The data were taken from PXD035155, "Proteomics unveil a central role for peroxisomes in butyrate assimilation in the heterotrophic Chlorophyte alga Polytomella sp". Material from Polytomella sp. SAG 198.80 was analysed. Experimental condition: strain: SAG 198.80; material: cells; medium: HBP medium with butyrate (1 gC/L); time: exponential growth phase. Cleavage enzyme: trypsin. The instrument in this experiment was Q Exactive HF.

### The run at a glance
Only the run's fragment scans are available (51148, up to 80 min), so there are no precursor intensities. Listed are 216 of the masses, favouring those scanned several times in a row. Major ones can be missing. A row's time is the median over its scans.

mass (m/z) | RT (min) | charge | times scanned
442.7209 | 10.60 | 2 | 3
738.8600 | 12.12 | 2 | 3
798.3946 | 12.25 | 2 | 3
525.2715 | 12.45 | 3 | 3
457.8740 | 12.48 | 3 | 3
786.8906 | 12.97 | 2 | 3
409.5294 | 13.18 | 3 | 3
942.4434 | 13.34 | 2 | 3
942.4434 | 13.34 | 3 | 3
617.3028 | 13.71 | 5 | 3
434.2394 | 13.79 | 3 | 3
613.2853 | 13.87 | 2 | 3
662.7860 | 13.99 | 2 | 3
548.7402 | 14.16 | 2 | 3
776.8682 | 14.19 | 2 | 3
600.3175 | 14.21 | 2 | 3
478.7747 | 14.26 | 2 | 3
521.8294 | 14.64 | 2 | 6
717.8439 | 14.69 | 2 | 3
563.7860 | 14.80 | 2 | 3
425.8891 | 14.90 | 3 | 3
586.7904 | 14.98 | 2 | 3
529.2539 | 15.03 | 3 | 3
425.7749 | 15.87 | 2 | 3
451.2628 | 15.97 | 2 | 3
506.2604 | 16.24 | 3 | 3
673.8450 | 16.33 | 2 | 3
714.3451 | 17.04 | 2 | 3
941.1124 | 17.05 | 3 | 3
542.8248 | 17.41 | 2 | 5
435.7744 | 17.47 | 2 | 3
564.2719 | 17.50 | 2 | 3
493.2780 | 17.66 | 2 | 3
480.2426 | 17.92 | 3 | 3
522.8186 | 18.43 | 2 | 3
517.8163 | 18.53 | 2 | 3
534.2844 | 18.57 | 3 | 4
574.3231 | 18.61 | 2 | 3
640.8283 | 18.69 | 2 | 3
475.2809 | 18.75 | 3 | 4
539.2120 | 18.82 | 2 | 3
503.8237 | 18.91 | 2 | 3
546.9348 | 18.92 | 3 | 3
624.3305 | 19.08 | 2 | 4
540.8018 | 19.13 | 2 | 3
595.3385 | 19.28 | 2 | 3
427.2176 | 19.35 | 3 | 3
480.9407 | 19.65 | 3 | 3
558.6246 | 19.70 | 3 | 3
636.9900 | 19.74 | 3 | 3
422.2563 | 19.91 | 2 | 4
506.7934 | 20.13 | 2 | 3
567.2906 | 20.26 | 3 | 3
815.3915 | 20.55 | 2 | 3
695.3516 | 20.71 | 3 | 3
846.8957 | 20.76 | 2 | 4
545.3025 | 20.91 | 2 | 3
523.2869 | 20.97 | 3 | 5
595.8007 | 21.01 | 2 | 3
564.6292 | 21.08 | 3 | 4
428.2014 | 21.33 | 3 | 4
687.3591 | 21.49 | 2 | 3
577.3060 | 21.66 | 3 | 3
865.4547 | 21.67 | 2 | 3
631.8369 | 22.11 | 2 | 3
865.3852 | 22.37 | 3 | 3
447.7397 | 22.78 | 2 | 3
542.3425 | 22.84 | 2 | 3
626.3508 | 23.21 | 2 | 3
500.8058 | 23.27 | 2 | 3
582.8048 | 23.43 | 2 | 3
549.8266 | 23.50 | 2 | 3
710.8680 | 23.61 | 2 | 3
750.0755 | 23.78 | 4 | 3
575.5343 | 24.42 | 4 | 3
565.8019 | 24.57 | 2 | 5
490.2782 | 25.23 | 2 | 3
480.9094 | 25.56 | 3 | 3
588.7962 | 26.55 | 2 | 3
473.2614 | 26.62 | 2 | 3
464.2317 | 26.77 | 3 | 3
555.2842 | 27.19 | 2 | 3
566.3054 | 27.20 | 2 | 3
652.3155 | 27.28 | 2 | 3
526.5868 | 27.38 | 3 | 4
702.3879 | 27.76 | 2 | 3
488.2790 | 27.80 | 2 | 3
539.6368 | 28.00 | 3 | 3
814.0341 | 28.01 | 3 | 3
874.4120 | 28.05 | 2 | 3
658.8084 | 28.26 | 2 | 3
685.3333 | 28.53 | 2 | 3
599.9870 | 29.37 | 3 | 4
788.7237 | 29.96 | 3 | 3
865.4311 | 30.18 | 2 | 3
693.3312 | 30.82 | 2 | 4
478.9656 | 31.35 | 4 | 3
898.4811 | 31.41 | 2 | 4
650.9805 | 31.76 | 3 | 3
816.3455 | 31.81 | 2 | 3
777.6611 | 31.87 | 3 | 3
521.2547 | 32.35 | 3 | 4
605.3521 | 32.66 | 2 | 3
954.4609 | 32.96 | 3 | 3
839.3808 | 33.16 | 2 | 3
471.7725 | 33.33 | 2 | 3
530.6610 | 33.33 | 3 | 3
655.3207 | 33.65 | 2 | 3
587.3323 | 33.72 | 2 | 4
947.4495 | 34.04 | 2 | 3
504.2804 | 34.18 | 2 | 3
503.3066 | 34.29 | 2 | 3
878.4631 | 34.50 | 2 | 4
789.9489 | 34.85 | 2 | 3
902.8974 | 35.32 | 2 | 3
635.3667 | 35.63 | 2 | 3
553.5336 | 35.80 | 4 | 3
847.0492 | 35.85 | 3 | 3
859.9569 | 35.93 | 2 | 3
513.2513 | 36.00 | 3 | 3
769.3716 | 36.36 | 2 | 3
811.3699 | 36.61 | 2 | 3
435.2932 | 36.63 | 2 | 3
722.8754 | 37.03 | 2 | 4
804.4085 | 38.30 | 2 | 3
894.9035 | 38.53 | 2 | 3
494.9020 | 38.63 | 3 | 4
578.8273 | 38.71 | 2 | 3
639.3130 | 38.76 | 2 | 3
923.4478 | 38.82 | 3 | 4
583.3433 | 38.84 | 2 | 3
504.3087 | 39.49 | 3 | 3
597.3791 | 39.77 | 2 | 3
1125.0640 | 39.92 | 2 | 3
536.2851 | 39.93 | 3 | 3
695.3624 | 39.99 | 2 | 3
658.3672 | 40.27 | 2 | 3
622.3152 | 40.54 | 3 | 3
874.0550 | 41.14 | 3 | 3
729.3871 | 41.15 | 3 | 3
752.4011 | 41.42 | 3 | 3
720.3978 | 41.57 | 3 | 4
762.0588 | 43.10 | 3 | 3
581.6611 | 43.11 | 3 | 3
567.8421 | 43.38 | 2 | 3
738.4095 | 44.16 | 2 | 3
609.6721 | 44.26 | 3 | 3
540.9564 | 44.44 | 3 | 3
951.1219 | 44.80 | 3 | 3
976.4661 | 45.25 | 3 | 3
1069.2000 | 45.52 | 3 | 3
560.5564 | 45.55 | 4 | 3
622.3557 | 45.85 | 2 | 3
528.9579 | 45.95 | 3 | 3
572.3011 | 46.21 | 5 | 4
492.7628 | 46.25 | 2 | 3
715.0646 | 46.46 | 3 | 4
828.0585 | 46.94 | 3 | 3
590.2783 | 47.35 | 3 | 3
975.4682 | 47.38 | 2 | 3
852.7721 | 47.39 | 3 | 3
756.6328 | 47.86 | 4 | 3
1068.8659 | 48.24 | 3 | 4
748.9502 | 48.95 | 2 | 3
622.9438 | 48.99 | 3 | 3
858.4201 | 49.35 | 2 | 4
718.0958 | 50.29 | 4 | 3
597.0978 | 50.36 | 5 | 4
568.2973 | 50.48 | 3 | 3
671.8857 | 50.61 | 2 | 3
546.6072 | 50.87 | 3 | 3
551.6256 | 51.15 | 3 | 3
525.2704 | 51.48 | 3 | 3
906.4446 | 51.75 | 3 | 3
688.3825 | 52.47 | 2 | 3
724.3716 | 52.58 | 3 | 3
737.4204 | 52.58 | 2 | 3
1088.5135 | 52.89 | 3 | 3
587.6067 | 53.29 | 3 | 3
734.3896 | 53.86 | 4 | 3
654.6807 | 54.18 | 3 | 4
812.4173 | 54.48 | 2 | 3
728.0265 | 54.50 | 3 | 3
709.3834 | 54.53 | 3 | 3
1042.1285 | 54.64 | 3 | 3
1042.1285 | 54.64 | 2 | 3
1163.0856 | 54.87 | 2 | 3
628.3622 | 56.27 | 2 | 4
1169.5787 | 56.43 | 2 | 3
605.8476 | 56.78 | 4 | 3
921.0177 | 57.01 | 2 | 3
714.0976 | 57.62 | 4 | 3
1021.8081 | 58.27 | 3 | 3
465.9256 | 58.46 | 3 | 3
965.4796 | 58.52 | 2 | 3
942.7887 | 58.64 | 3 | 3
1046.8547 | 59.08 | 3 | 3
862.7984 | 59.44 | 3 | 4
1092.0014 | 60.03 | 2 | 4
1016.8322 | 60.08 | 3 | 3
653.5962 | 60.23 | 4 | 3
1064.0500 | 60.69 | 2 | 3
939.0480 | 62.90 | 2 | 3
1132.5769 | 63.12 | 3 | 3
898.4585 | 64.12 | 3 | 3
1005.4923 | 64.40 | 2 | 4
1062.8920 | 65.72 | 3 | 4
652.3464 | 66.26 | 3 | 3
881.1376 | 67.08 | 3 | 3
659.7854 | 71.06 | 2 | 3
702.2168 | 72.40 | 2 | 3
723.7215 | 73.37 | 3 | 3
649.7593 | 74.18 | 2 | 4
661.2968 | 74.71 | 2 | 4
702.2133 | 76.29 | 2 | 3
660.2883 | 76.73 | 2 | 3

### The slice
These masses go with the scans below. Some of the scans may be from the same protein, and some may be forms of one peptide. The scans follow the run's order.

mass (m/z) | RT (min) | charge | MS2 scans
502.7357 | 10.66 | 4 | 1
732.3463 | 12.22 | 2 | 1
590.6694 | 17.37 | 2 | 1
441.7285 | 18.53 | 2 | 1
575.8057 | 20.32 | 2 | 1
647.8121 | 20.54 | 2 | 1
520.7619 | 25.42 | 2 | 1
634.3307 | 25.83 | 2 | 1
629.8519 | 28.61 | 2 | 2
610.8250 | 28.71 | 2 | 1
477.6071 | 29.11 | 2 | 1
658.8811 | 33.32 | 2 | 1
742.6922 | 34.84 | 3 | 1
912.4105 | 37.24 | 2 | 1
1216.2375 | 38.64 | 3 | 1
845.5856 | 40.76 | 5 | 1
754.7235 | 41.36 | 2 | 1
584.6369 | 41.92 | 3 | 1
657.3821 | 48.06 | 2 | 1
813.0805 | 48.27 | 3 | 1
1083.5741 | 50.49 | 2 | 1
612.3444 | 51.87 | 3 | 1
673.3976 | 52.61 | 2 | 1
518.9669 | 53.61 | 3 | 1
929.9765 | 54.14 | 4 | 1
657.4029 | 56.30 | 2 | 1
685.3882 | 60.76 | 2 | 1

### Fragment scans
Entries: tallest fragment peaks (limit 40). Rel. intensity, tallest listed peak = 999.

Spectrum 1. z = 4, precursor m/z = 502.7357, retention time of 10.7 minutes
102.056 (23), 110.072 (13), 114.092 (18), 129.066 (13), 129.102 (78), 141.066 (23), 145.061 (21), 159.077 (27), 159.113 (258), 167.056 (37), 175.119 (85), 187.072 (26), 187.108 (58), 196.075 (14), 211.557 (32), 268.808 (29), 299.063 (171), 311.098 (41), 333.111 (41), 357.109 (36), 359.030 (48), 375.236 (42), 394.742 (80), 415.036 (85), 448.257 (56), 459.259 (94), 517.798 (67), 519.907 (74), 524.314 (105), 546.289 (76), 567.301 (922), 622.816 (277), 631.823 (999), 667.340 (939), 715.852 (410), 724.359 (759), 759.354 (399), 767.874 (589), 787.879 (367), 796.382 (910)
Peaks accounted for: imm E = 102.056, int(GS) = 145.061, a2 = 159.113, y1 = 175.119, b2 = 187.108, y3 = 375.236, y6^2 = 394.742, y7^2 = 459.259, y9^2 = 567.301, y10-H2O^2 = 622.816, y10^2 = 631.823, y11^2 = 667.340, y12-NH3^2 = 715.852, y12^2 = 724.359, y13-NH3^2 = 759.354, y13^2 = 767.874, y14-NH3^2 = 787.879, y14^2 = 796.382
First choice: SVDN[Deamidated]GSNAESEERKESIR
Estimated probability: 85%
Lower-ranked matches: other - 15%
Source protein: Uncharacterized protein (PPAR00522_LOCUS418, A0A7S0UNZ0, Polytomella parva)

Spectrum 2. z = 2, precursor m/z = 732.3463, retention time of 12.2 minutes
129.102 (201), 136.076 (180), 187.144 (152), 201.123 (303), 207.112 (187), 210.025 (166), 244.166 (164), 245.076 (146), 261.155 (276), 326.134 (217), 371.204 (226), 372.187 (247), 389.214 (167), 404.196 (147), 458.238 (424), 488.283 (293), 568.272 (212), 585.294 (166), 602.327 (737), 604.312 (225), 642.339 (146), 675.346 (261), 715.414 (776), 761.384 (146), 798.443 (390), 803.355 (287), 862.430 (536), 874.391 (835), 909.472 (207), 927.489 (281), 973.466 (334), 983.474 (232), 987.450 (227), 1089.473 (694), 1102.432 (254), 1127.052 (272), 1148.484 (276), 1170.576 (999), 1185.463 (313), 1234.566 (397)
Peaks accounted for: none
First choice: none found

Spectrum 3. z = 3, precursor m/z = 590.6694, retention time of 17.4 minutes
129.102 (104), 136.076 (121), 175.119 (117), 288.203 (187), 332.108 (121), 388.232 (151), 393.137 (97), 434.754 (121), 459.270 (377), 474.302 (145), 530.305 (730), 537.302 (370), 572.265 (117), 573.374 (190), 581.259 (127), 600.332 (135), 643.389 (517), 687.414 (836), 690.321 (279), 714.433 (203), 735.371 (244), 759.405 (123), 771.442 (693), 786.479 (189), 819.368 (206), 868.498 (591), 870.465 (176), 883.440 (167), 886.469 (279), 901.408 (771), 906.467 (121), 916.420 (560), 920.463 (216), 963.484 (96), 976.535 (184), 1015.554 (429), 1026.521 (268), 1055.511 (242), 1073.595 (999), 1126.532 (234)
Peaks accounted for: none
First choice: no peptide assigned
Some peaks fit a peptide that may have been co-isolated: YDNVNVVTVR [z=2] - y1 = 175.119, b3 = 393.137, y4 = 474.302, y5 = 573.374, y6 = 687.414, y7 = 786.479, y9 = 1015.554

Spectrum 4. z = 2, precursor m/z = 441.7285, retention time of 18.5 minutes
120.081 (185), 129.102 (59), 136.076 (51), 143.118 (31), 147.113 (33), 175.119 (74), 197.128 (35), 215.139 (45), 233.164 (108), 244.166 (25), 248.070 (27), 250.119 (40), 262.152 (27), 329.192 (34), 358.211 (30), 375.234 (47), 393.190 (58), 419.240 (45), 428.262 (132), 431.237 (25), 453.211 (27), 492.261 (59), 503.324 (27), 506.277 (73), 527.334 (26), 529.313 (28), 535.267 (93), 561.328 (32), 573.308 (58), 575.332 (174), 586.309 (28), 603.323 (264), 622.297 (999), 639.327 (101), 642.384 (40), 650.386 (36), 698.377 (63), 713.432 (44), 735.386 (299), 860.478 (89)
Peaks accounted for: imm F = 120.081, y1 = 175.119, a2 = 233.164, int(SC[Carbamidomethyl]) = 248.070, y2 = 262.152, y3-NH3 = 358.211, y3 = 375.234, y4 = 535.267, y5 = 622.297, y6 = 735.386
First choice: FLSC[Carbamidomethyl]LSR
Estimated probability: 99%
Source protein: AMP-dependent synthetase/ligase domain-containing protein (PPAR00522_LOCUS22549, A0A7S0VR33, Polytomella parva)

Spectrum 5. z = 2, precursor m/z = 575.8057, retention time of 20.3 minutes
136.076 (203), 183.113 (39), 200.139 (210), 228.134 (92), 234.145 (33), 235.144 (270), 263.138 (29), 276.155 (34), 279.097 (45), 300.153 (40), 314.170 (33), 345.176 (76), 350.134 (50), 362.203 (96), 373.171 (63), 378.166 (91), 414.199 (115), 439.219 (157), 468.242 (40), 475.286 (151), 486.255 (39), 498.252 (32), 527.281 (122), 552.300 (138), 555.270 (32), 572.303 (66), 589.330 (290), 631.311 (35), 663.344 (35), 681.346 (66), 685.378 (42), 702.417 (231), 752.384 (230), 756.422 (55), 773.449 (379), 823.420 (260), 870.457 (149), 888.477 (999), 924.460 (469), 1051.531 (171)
Peaks accounted for: imm Y = 136.076, int(LN-CO) = 200.139, int(LN) = 228.134, y2 = 234.145, a2 = 235.144, b2 = 263.138, int(YD) = 279.097, int(DAL) = 300.153, y3-NH3 = 345.176, int(YDA) = 350.134, y3 = 362.203, b3 = 378.166, int(DALN) = 414.199, y4 = 475.286, y5-NH3 = 572.303, y5 = 589.330, y6 = 702.417, y7-NH3 = 756.422, y7 = 773.449, y8 = 888.477, y9 = 1051.531
First choice: VYDALNLQSK
Estimated probability: 99%
Source protein: Mitochondrial ATP synthase subunit ASA5 (E6PBK7, Polytomella parva)

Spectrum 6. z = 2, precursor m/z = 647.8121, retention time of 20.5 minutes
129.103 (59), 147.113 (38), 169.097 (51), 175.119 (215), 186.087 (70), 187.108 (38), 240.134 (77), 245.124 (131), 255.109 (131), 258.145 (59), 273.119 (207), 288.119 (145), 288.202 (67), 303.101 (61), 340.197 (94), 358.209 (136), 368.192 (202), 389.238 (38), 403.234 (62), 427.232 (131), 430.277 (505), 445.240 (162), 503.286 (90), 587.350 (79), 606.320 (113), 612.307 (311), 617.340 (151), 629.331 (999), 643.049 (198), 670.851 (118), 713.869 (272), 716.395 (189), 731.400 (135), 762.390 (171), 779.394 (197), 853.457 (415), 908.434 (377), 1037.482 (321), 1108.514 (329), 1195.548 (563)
Peaks accounted for: y1-H2O = 129.103, y1 = 147.113, b2-H2O = 169.097, b2 = 187.108, b3-H2O = 240.134, b3 = 258.145, int(SAE) = 288.119, y3 = 389.238, y4 = 503.286, y6 = 779.394, y7 = 908.434, y8 = 1037.482, y9 = 1108.514, y10 = 1195.548
First choice: VSAEEEFNIEK
Estimated probability: 99%
Source protein: Uncharacterized protein (PPAR00522_LOCUS2687, A0A7S0YAU0, Polytomella parva)

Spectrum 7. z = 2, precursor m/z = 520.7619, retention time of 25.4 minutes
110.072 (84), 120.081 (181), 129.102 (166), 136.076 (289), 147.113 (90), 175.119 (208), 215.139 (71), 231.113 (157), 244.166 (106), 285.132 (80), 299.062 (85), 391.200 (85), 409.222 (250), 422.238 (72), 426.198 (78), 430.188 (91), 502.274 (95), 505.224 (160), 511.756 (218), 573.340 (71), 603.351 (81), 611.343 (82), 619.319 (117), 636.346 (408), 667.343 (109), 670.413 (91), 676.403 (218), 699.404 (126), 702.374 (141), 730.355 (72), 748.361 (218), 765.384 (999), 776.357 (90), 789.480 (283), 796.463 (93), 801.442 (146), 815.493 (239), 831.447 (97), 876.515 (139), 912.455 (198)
Peaks accounted for: imm F = 120.081, y1 = 175.119, y3 = 409.222, parent-H2O^2 = 511.756, y5-NH3 = 619.319, y5 = 636.346, y6-NH3 = 748.361, y6 = 765.384, y7 = 912.455
First choice: QFENLSFR
Estimated probability: 99%
Source protein: Uncharacterized protein (PPAR00522_LOCUS11737, A0A7S0UZC3, Polytomella parva)

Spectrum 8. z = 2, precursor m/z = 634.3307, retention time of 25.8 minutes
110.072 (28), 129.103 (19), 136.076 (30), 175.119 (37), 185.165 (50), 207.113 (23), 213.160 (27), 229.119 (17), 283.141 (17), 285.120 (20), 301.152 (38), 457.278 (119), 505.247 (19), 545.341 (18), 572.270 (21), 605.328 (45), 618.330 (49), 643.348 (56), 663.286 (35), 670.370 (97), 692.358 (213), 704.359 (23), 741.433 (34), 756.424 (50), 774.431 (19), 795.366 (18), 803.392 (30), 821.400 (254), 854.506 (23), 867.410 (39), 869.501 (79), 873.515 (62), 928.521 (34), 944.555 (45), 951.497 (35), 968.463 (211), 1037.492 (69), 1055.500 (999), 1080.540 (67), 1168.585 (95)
Peaks accounted for: y1 = 175.119, a2 = 185.165, b2 = 213.160, y5 = 605.328, y6 = 692.358, y7-H2O = 803.392, y7 = 821.400, y8 = 968.463, y9-H2O = 1037.492, y9 = 1055.500, y10 = 1168.585
First choice: VLSFESSETLR
Estimated probability: 99%
Source protein: AMP-dependent synthetase/ligase domain-containing protein (PPAR00522_LOCUS22549, A0A7S0VR33, Polytomella parva)

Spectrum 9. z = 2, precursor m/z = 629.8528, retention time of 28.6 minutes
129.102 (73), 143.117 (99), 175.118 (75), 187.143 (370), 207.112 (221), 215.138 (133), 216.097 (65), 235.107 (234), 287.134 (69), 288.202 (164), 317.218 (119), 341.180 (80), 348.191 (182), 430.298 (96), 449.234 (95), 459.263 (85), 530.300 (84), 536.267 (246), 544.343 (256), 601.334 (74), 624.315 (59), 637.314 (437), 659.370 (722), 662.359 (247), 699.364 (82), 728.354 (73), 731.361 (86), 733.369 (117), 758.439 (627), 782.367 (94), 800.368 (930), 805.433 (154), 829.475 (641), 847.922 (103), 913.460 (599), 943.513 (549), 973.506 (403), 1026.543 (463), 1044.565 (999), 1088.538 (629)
Peaks accounted for: none
First choice: no reliable match

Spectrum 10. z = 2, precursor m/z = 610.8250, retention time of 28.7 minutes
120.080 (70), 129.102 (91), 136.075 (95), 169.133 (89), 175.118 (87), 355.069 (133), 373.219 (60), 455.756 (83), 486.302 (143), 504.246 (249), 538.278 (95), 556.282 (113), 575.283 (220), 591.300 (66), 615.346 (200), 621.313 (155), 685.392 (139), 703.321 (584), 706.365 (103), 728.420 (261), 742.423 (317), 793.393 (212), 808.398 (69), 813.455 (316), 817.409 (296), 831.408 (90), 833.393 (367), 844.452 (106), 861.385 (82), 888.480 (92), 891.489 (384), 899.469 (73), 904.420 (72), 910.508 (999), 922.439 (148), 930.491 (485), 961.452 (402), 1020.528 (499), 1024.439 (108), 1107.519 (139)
Peaks accounted for: imm Y = 136.075, y1 = 175.118, y3 = 373.219, y4 = 486.302, y5 = 615.346, y6 = 728.420, y7 = 891.489, y8 = 1020.528
First choice: VTEYLELPTR
Estimated probability: 90%
Source protein: DUF155 domain-containing protein (PPAR00522_LOCUS7916, A0A6U0V7E2, Polytomella parva)

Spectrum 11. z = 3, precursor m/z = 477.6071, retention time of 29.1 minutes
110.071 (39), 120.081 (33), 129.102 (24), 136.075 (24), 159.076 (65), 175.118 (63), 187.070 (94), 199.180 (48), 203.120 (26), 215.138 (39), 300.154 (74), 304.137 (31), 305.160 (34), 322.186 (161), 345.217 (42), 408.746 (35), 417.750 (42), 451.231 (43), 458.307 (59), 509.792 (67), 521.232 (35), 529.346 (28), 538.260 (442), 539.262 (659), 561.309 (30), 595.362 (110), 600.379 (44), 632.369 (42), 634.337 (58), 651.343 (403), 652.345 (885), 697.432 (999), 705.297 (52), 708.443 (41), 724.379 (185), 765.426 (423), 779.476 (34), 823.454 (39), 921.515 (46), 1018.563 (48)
Peaks accounted for: imm H = 110.071, y1 = 175.118, a2 = 215.138, b3 = 300.154, y8^2 = 417.750, y10^2 = 509.792, y5 = 529.346, y6 = 600.379, y7 = 697.432, y9 = 921.515, y10 = 1018.563
First choice: ELGLPSHPAGLLAR
Estimated probability: 99%
Source protein: Uncharacterized protein (PPAR00522_LOCUS418, A0A7S0UNZ0, Polytomella parva)

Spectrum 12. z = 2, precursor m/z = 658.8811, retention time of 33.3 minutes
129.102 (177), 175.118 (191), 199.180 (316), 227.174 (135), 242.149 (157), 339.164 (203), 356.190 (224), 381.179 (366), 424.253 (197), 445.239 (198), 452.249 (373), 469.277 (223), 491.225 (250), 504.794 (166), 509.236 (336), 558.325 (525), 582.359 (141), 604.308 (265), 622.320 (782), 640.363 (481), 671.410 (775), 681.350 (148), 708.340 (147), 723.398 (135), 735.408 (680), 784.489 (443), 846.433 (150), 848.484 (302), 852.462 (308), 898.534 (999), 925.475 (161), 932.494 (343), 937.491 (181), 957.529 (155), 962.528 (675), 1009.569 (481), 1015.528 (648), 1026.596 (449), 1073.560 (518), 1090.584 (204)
Peaks accounted for: y1-H2O = 129.102, a2 = 199.180, b2 = 227.174, int(LQ) = 242.149, int(LQN) = 356.190, y3 = 381.179, y4-CH4SO = 445.239, b4-NH3 = 452.249, b4 = 469.277, y4-H2O = 491.225, y4 = 509.236, y5-CH4SO = 558.325, b5 = 582.359, y5-H2O = 604.308, y5 = 622.320, y6-CH4SO = 671.410, y6 = 735.408, y7-CH4SO = 784.489, y7 = 848.484, y8-CH4SO = 898.534, y8 = 962.528, y9-CH4SO = 1026.596, y9-NH3 = 1073.560, y9 = 1090.584
First choice: LLQNLLIQSM[Oxidation]K
Estimated probability: 99%
Source protein: Uncharacterized protein (PPAR00522_LOCUS2687, A0A7S0YAU0, Polytomella parva)

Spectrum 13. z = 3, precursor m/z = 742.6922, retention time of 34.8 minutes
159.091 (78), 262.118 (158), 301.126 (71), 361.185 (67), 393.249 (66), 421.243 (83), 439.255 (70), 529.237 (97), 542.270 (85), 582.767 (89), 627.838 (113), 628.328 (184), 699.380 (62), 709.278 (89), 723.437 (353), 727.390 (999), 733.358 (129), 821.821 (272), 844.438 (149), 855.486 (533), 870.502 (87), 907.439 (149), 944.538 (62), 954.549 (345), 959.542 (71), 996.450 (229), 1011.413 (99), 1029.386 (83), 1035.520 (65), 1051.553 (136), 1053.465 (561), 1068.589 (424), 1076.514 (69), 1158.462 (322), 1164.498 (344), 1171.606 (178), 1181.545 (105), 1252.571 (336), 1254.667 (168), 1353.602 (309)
Peaks accounted for: imm W = 159.091, b2 = 262.118, b3 = 361.185, y5 = 542.270, y9 = 996.450, y10 = 1053.465, y11-NH3 = 1164.498, y11 = 1181.545, y12 = 1252.571, y13 = 1353.602
First choice: FNVAWAALTAQGPNQDSHGNK
Estimated probability: 90%
Source protein: AMP-dependent synthetase/ligase domain-containing protein (PPAR00522_LOCUS22549, A0A7S0VR33, Polytomella parva)

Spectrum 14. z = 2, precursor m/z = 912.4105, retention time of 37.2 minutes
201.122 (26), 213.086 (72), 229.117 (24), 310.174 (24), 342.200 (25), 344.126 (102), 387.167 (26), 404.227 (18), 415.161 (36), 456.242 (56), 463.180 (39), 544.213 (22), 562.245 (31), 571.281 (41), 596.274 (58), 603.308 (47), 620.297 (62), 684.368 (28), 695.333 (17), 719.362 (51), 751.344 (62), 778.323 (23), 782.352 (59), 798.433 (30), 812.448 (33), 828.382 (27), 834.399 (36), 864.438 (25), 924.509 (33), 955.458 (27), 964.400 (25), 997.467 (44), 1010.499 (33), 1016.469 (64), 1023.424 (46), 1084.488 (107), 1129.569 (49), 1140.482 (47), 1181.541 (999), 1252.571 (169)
Peaks accounted for: a2 = 201.122, int(PD) = 213.086, b2 = 229.117, int(PDM) = 344.126, int(EWA) = 387.167, y3 = 404.227, int(PDMA) = 415.161, int(PSYD) = 463.180, int(PSYDV) = 562.245, y5 = 620.297, y6 = 719.362, y7 = 834.399, y8 = 997.467, y9 = 1084.488, y10 = 1181.541, y11 = 1252.571
First choice: EVPDMAPSYDVSEWAK
Estimated probability: 99%
Source protein: Uncharacterized protein (PPAR00522_LOCUS418, A0A7S0UNZ0, Polytomella parva)

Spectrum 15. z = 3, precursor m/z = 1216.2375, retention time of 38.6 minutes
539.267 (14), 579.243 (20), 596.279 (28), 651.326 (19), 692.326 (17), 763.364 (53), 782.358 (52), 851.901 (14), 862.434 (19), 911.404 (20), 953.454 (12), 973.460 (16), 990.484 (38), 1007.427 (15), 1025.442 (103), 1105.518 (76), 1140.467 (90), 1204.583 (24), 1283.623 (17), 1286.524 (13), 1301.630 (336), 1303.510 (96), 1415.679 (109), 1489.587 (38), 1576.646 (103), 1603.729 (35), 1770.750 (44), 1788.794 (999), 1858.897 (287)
Peaks accounted for: none
First choice: no reliable match

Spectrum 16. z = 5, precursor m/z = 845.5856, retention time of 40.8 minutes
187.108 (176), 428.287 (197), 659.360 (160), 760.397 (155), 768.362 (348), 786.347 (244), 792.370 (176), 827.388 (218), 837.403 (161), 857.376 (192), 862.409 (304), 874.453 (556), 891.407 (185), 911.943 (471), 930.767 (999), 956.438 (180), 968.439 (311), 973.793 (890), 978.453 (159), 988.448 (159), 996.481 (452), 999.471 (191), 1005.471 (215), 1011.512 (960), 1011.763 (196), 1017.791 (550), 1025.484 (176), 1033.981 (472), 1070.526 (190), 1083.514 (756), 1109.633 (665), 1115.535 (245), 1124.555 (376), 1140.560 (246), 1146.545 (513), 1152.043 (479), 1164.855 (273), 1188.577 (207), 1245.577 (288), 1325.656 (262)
Peaks accounted for: b2 = 187.108, y6 = 760.397, y19^3 = 768.362, y14^2 = 862.409, y7 = 874.453, y15^2 = 911.943, y24^3 = 930.767, y25^3 = 973.793, y8 = 1011.512, y17-NH3^2 = 1025.484, y17^2 = 1033.981, y18^2 = 1083.514, y19^2 = 1152.043, y11 = 1325.656
First choice: SVMPMTSPSANAMETEADAHVEDVHNFNTVHNIEEELK
Estimated probability: 90%
Source protein: Uncharacterized protein (PPAR00522_LOCUS21770, A0A7S0VLS2, Polytomella parva)

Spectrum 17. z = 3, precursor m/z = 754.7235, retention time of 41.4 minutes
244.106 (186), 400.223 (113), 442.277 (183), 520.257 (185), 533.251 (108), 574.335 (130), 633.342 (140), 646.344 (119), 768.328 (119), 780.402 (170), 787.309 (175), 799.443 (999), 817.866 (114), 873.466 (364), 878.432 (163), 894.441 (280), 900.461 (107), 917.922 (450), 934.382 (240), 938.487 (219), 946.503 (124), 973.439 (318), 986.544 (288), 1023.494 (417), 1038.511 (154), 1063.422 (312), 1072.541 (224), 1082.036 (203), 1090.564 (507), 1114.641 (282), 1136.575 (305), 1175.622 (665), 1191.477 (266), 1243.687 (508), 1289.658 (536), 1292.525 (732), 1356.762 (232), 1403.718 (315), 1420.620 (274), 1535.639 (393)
Peaks accounted for: y4 = 533.251, y5 = 646.344, y7 = 873.466, y15^2 = 938.487, y8 = 986.544, y17^2 = 1038.511, y18^2 = 1082.036, y9 = 1114.641, y10 = 1243.687, y11 = 1356.762
First choice: VSAEEEFNIEKLNLLEQEK
Estimated probability: 99%
Source protein: Uncharacterized protein (PPAR00522_LOCUS2687, A0A7S0YAU0, Polytomella parva)

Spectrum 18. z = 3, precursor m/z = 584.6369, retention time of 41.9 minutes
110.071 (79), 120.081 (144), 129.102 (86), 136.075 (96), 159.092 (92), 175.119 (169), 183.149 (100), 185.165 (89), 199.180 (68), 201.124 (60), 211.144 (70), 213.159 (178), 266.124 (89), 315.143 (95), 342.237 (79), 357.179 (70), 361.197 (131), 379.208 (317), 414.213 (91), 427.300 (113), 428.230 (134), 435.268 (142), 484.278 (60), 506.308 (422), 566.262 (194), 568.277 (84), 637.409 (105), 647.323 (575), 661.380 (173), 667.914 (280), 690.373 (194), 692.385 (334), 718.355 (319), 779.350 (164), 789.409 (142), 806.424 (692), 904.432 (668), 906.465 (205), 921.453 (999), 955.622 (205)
Peaks accounted for: imm H = 110.071, imm F = 120.081, imm W = 159.092, y1 = 175.119, int(IP-CO) = 183.149, int(IP) = 211.144, b2 = 266.124, b3-H2O = 361.197, b3 = 379.208, y3 = 435.268, y4 = 506.308, b6 = 647.323, y5 = 692.385, b7 = 718.355, y6 = 806.424, y7-NH3 = 904.432, y7 = 921.453
First choice: HQIPGNALDNWAFLR
Estimated probability: 99%
Source protein: Uncharacterized protein (PPAR00522_LOCUS5786, A0A7S0YCV2, Polytomella parva)

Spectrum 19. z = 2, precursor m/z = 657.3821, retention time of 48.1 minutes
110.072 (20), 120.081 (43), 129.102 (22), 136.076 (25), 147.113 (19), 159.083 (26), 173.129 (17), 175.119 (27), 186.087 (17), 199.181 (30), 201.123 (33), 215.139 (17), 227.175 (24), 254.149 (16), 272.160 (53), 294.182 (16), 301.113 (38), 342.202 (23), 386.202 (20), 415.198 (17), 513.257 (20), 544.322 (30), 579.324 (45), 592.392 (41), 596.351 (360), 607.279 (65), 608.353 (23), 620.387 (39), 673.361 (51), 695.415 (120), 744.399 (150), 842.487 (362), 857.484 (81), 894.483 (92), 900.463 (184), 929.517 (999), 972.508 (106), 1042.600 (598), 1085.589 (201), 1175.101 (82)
Peaks accounted for: imm F = 120.081, int(LS-CO) = 173.129, y1 = 175.119, int(LS) = 201.123, b3-H2O = 254.149, b3 = 272.160, y6-NH3 = 579.324, y6 = 596.351, y7 = 695.415, y8 = 842.487, y9 = 929.517, b11 = 1042.600
First choice: SAILSFVPGLGPR
Estimated probability: 99%
Source protein: Uncharacterized protein (PPAR00522_LOCUS11737, A0A7S0UZC3, Polytomella parva)
Probable co-eluting peptide: LLLDLAEAANLR [z=2] - b2 = 227.175, y5 = 544.322, y6 = 673.361, y7 = 744.399, y8 = 857.484, y9 = 972.508, y10 = 1085.589

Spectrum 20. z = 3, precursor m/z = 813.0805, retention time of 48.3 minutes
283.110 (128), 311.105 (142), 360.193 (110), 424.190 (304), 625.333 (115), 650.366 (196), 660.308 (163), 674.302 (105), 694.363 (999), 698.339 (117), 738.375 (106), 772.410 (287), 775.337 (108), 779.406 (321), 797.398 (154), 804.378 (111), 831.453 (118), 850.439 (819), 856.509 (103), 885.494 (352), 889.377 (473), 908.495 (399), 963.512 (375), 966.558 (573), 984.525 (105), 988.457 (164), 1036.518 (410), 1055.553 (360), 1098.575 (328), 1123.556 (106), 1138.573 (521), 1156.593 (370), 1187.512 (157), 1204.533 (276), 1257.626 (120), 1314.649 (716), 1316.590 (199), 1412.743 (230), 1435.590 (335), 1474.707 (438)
Peaks accounted for: b6 = 650.366, y6 = 694.363, b7 = 779.406, b8 = 850.439, y8 = 908.495, b9 = 963.512, y9 = 1055.553, b10 = 1123.556, y10 = 1156.593, y13 = 1474.707
First choice: HNLTLAEALC[Carbamidomethyl]GTTFTIPHLDGR
Estimated probability: 90%
Source protein: Uncharacterized protein (PPAR00522_LOCUS21770, A0A7S0VLS2, Polytomella parva)

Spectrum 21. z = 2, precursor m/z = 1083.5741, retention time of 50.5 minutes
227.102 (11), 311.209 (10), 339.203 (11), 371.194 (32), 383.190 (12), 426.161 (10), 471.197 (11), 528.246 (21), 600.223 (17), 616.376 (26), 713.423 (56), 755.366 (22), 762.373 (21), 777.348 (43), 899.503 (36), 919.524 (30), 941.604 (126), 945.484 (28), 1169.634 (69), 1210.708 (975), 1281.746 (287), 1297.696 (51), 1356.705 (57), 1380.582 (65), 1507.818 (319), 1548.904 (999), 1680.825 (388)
Peaks accounted for: int(EP) = 227.102, int(PGLA) = 339.203, int(PGDL) = 383.190, b7-H2O = 600.223, y5 = 616.376, y8 = 941.604, y11 = 1210.708, y12 = 1281.746, y15 = 1548.904
First choice: GEAGSSEPGLAPGDLVLTINIR
Estimated probability: 60%
Lower-ranked matches: other - 40%
Source protein: Uncharacterized protein (PPAR00522_LOCUS21770, A0A7S0VLS2, Polytomella parva), if the peptide is right

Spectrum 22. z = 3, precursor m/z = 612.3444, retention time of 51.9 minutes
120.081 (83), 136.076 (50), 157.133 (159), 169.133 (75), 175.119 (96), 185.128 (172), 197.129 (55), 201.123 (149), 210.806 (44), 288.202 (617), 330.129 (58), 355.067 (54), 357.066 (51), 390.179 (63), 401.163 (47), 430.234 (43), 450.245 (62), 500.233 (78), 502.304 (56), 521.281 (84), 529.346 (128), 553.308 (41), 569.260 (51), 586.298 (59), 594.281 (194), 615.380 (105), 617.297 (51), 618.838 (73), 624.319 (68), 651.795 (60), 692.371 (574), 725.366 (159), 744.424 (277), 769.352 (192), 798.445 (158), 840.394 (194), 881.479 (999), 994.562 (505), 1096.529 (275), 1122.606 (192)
Peaks accounted for: imm F = 120.081, a2 = 157.133, int(PV-CO) = 169.133, y1 = 175.119, b2 = 185.128, int(PV) = 197.129, y2 = 288.202, int(FNQ) = 390.179, y9-NH3^2 = 553.308, int(PVFNQ) = 586.298, y5 = 615.380, y10^2 = 618.838, y11^2 = 692.371, y6 = 744.424, y7 = 881.479, y8 = 994.562
First choice: ALAPVFNQLHELVDIR
Estimated probability: 99%
Source protein: Uncharacterized protein (PPAR00522_LOCUS1132, A0A7S0Y7N5, Polytomella parva)

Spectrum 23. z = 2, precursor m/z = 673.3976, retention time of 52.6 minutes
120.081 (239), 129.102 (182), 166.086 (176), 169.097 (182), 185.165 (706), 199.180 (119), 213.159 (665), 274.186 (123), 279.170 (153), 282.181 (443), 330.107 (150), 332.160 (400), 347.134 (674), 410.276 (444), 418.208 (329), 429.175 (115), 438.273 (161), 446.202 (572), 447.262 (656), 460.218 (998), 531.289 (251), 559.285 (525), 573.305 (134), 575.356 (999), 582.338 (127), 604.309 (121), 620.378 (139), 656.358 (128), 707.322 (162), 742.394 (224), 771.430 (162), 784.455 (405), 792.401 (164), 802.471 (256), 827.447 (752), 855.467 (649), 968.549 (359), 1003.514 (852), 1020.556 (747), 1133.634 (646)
Peaks accounted for: imm F = 120.081, y1 = 166.086, int(PA) = 169.097, a2 = 185.165, b2 = 213.159, y2 = 279.170, int(PAL) = 282.181, int(IW[Dioxidation]) = 332.160, int(W[Dioxidation]Q) = 347.134, int(KPAL) = 410.276, int(W[Dioxidation]QV) = 446.202, y4 = 447.262, int(IW[Dioxidation]Q) = 460.218, int(IW[Dioxidation]QV) = 559.285, int(LIW[Dioxidation]Q) = 573.305, y5 = 575.356, b10-NH3^2 = 582.338, b6 = 771.430, y7 = 802.471, y8-NH3 = 1003.514, y8 = 1020.556, y9 = 1133.634
First choice: VLIW[Dioxidation]QVKPALF
Estimated probability: 90%
Source protein: Mitochondrial ATP synthase subunit ASA5 (E6PBK7, Polytomella parva)

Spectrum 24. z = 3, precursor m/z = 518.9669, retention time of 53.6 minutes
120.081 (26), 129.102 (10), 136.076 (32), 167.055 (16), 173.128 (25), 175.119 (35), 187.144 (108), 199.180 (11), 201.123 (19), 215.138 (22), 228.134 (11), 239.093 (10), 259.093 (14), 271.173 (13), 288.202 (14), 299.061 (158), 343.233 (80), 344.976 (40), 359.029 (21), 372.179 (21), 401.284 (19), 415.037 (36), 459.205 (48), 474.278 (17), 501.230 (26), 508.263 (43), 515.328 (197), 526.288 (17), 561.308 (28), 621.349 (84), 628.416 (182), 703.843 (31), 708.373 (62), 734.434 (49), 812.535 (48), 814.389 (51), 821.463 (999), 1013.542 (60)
Peaks accounted for: b3-H2O^2 = 120.081, y1 = 175.119, y2-NH3 = 271.173, y2 = 288.202, b7^2 = 372.179, y3 = 401.284, b5 = 501.230, y4 = 515.328, y5 = 628.416, y7 = 812.535, b8 = 814.389
First choice: GKAEDLEALINILR
Estimated probability: 99%
Source protein: AMP-dependent synthetase/ligase domain-containing protein (PPAR00522_LOCUS22549, A0A7S0VR33, Polytomella parva)

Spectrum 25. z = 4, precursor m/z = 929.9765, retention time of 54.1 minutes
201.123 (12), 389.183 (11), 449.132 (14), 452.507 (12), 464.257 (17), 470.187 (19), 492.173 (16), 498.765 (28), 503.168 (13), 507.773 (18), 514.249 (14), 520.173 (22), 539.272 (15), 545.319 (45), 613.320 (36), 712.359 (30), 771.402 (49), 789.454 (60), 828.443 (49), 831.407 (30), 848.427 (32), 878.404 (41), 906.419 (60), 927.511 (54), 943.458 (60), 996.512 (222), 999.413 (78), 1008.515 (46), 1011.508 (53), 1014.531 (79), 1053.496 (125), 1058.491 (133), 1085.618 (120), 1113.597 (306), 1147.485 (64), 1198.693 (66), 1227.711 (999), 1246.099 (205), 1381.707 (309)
Peaks accounted for: int(LS) = 201.123, b8^2 = 464.257, int(PEEN) = 470.187, b9-H2O^2 = 498.765, b9^2 = 507.773, y4 = 514.249, b4 = 545.319, y5 = 613.320, b6 = 771.402, b7 = 828.443, b15^2 = 848.427, b8 = 927.511, y8 = 943.458, b9-H2O = 996.512, y18^2 = 1011.508, b9 = 1014.531, y9 = 1058.491, b10 = 1113.597, y22^2 = 1246.099, y12 = 1381.707
First choice: RQFLPEGVSVIPEENPLSVDEPLIDAC[Carbamidomethyl]VVHMAR
Estimated probability: 90%
Source protein: Uncharacterized protein (PPAR00522_LOCUS418, A0A7S0UNZ0, Polytomella parva)

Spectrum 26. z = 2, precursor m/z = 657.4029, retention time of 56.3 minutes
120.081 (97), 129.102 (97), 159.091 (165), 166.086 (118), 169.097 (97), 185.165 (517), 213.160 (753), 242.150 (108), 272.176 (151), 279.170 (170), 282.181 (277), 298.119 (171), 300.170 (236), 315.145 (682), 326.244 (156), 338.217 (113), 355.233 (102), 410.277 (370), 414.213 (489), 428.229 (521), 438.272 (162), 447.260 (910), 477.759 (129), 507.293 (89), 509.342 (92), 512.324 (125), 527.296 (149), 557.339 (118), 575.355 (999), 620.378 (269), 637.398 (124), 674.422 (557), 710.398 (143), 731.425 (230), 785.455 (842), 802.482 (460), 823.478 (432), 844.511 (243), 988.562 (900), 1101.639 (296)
Relative to scan 23, the neutral mass is about 31.99 Da lighter. The peaks in common include that scan's b2, y1, y2, y4, y5 and y7. Moved by the same mass: that scan's y8 to 988.562, y9 to 1101.639.
Peaks accounted for: imm F = 120.081, imm W = 159.091, y1 = 166.086, int(PA) = 169.097, a2 = 185.165, b2 = 213.160, int(IW-CO) = 272.176, y2 = 279.170, int(PAL) = 282.181, int(IW) = 300.170, int(WQ) = 315.145, b3 = 326.244, int(KPAL) = 410.277, int(WQV) = 414.213, int(IWQ) = 428.229, y4 = 447.260, b4 = 512.324, int(IWQV) = 527.296, y5 = 575.355, y6 = 674.422, y7-NH3 = 785.455, y7 = 802.482, y8 = 988.562, y9 = 1101.639
First choice: VLIWQVKPALF
Estimated probability: 99%
Source protein: Mitochondrial ATP synthase subunit ASA5 (E6PBK7, Polytomella parva)

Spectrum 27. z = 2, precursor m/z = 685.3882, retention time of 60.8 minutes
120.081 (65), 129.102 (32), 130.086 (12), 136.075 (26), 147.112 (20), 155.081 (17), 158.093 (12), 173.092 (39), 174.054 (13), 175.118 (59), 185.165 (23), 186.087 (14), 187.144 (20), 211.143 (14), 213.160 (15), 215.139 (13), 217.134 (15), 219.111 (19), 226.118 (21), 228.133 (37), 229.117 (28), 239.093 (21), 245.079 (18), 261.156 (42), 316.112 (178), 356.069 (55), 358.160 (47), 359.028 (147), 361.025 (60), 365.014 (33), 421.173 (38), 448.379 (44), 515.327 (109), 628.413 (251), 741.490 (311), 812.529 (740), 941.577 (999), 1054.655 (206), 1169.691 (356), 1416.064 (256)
Compared with scan 24, the neutral mass is about 185.12 Da lighter. Recurring here: scan 24's y1, y4, y5 and y7. Moved by the same mass: that scan's b5 to 316.112 (b3 here).
Peaks accounted for: y1-NH3 = 158.093, a2 = 173.092, y1 = 175.118, int(IN) = 228.133, int(DL) = 229.117, b3 = 316.112, int(EDL) = 358.160, y4 = 515.327, y5 = 628.413, y6 = 741.490, y7 = 812.529, y8 = 941.577, y9 = 1054.655, y10 = 1169.691
First choice: AEDLEALINILR
Estimated probability: 99%
Source protein: AMP-dependent synthetase/ligase domain-containing protein (PPAR00522_LOCUS22549, A0A7S0VR33, Polytomella parva)

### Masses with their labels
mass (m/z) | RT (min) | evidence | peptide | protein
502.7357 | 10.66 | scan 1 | SVDN[Deamidated]GSNAESEERKESIR | Uncharacterized protein (A0A7S0UNZ0)
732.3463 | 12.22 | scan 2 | unknown | -
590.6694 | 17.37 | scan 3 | unknown | -
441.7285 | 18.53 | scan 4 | FLSC[Carbamidomethyl]LSR | AMP-dependent synthetase/ligase domain-containing protein (A0A7S0VR33)
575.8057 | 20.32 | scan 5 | VYDALNLQSK | Mitochondrial ATP synthase subunit ASA5 (E6PBK7)
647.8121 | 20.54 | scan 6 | VSAEEEFNIEK | Uncharacterized protein (A0A7S0YAU0)
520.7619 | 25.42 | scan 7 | QFENLSFR | Uncharacterized protein (A0A7S0UZC3)
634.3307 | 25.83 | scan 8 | VLSFESSETLR | AMP-dependent synthetase/ligase domain-containing protein (A0A7S0VR33)
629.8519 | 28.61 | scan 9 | unknown | -
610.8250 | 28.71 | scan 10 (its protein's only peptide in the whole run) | VTEYLELPTR | DUF155 domain-containing protein (A0A6U0V7E2) (rests on one peptide)
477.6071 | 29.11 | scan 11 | ELGLPSHPAGLLAR | Uncharacterized protein (A0A7S0UNZ0)
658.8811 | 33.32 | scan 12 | LLQNLLIQSM[Oxidation]K | Uncharacterized protein (A0A7S0YAU0)
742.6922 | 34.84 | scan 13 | FNVAWAALTAQGPNQDSHGNK | AMP-dependent synthetase/ligase domain-containing protein (A0A7S0VR33)
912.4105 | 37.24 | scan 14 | EVPDMAPSYDVSEWAK | Uncharacterized protein (A0A7S0UNZ0)
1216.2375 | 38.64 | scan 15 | unknown | -
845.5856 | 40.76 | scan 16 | SVMPMTSPSANAMETEADAHVEDVHNFNTVHNIEEELK | Uncharacterized protein (A0A7S0VLS2)
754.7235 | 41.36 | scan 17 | VSAEEEFNIEKLNLLEQEK | Uncharacterized protein (A0A7S0YAU0)
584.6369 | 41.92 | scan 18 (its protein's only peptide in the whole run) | HQIPGNALDNWAFLR | Uncharacterized protein (A0A7S0YCV2) (rests on one peptide)
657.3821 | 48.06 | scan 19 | SAILSFVPGLGPR | Uncharacterized protein (A0A7S0UZC3)
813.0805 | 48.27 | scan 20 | HNLTLAEALC[Carbamidomethyl]GTTFTIPHLDGR | Uncharacterized protein (A0A7S0VLS2)
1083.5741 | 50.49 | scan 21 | GEAGSSEPGLAPGDLVLTINIR (uncertain) | Uncharacterized protein (A0A7S0VLS2), if the peptide is right
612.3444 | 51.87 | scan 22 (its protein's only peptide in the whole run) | ALAPVFNQLHELVDIR | Uncharacterized protein (A0A7S0Y7N5) (rests on one peptide)
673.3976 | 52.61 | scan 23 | VLIW[Dioxidation]QVKPALF | Mitochondrial ATP synthase subunit ASA5 (E6PBK7)
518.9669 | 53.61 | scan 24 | GKAEDLEALINILR | AMP-dependent synthetase/ligase domain-containing protein (A0A7S0VR33)
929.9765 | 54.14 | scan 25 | RQFLPEGVSVIPEENPLSVDEPLIDAC[Carbamidomethyl]VVHMAR | Uncharacterized protein (A0A7S0UNZ0)
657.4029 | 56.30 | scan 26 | VLIWQVKPALF | Mitochondrial ATP synthase subunit ASA5 (E6PBK7)
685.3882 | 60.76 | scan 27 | AEDLEALINILR | AMP-dependent synthetase/ligase domain-containing protein (A0A7S0VR33)

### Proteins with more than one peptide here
- Scans 1, 11, 14 and 25: 4 peptides of Uncharacterized protein (PPAR00522_LOCUS418, A0A7S0UNZ0, Polytomella parva). These scans cover residues 132-145, 323-355, 382-397 and 463-480 of its 578 residues.
- Scans 4, 8, 13, 24 and 27: 5 peptides of AMP-dependent synthetase/ligase domain-containing protein (PPAR00522_LOCUS22549, A0A7S0VR33, Polytomella parva). These scans cover residues 12-25, 166-172, 212-222 and 284-304 of its 506 residues.
- Scans 5, 23 and 26: 2 peptides of Mitochondrial ATP synthase subunit ASA5 (E6PBK7, Polytomella parva). These scans cover residues 87-96 and 98-108 of its 108 residues.
- Scans 6, 12 and 17: 3 peptides of Uncharacterized protein (PPAR00522_LOCUS2687, A0A7S0YAU0, Polytomella parva). These scans cover residues 30-48 and 113-123 of its 226 residues.
- Scans 7 and 19: 2 peptides of Uncharacterized protein (PPAR00522_LOCUS11737, A0A7S0UZC3, Polytomella parva). These scans cover residues 102-114 and 164-171 of its 808 residues.
- Scans 16 and 20: 2 peptides of Uncharacterized protein (PPAR00522_LOCUS21770, A0A7S0VLS2, Polytomella parva). These scans cover residues 294-315 and 374-411 of its 447 residues. Scan 21 may belong here too.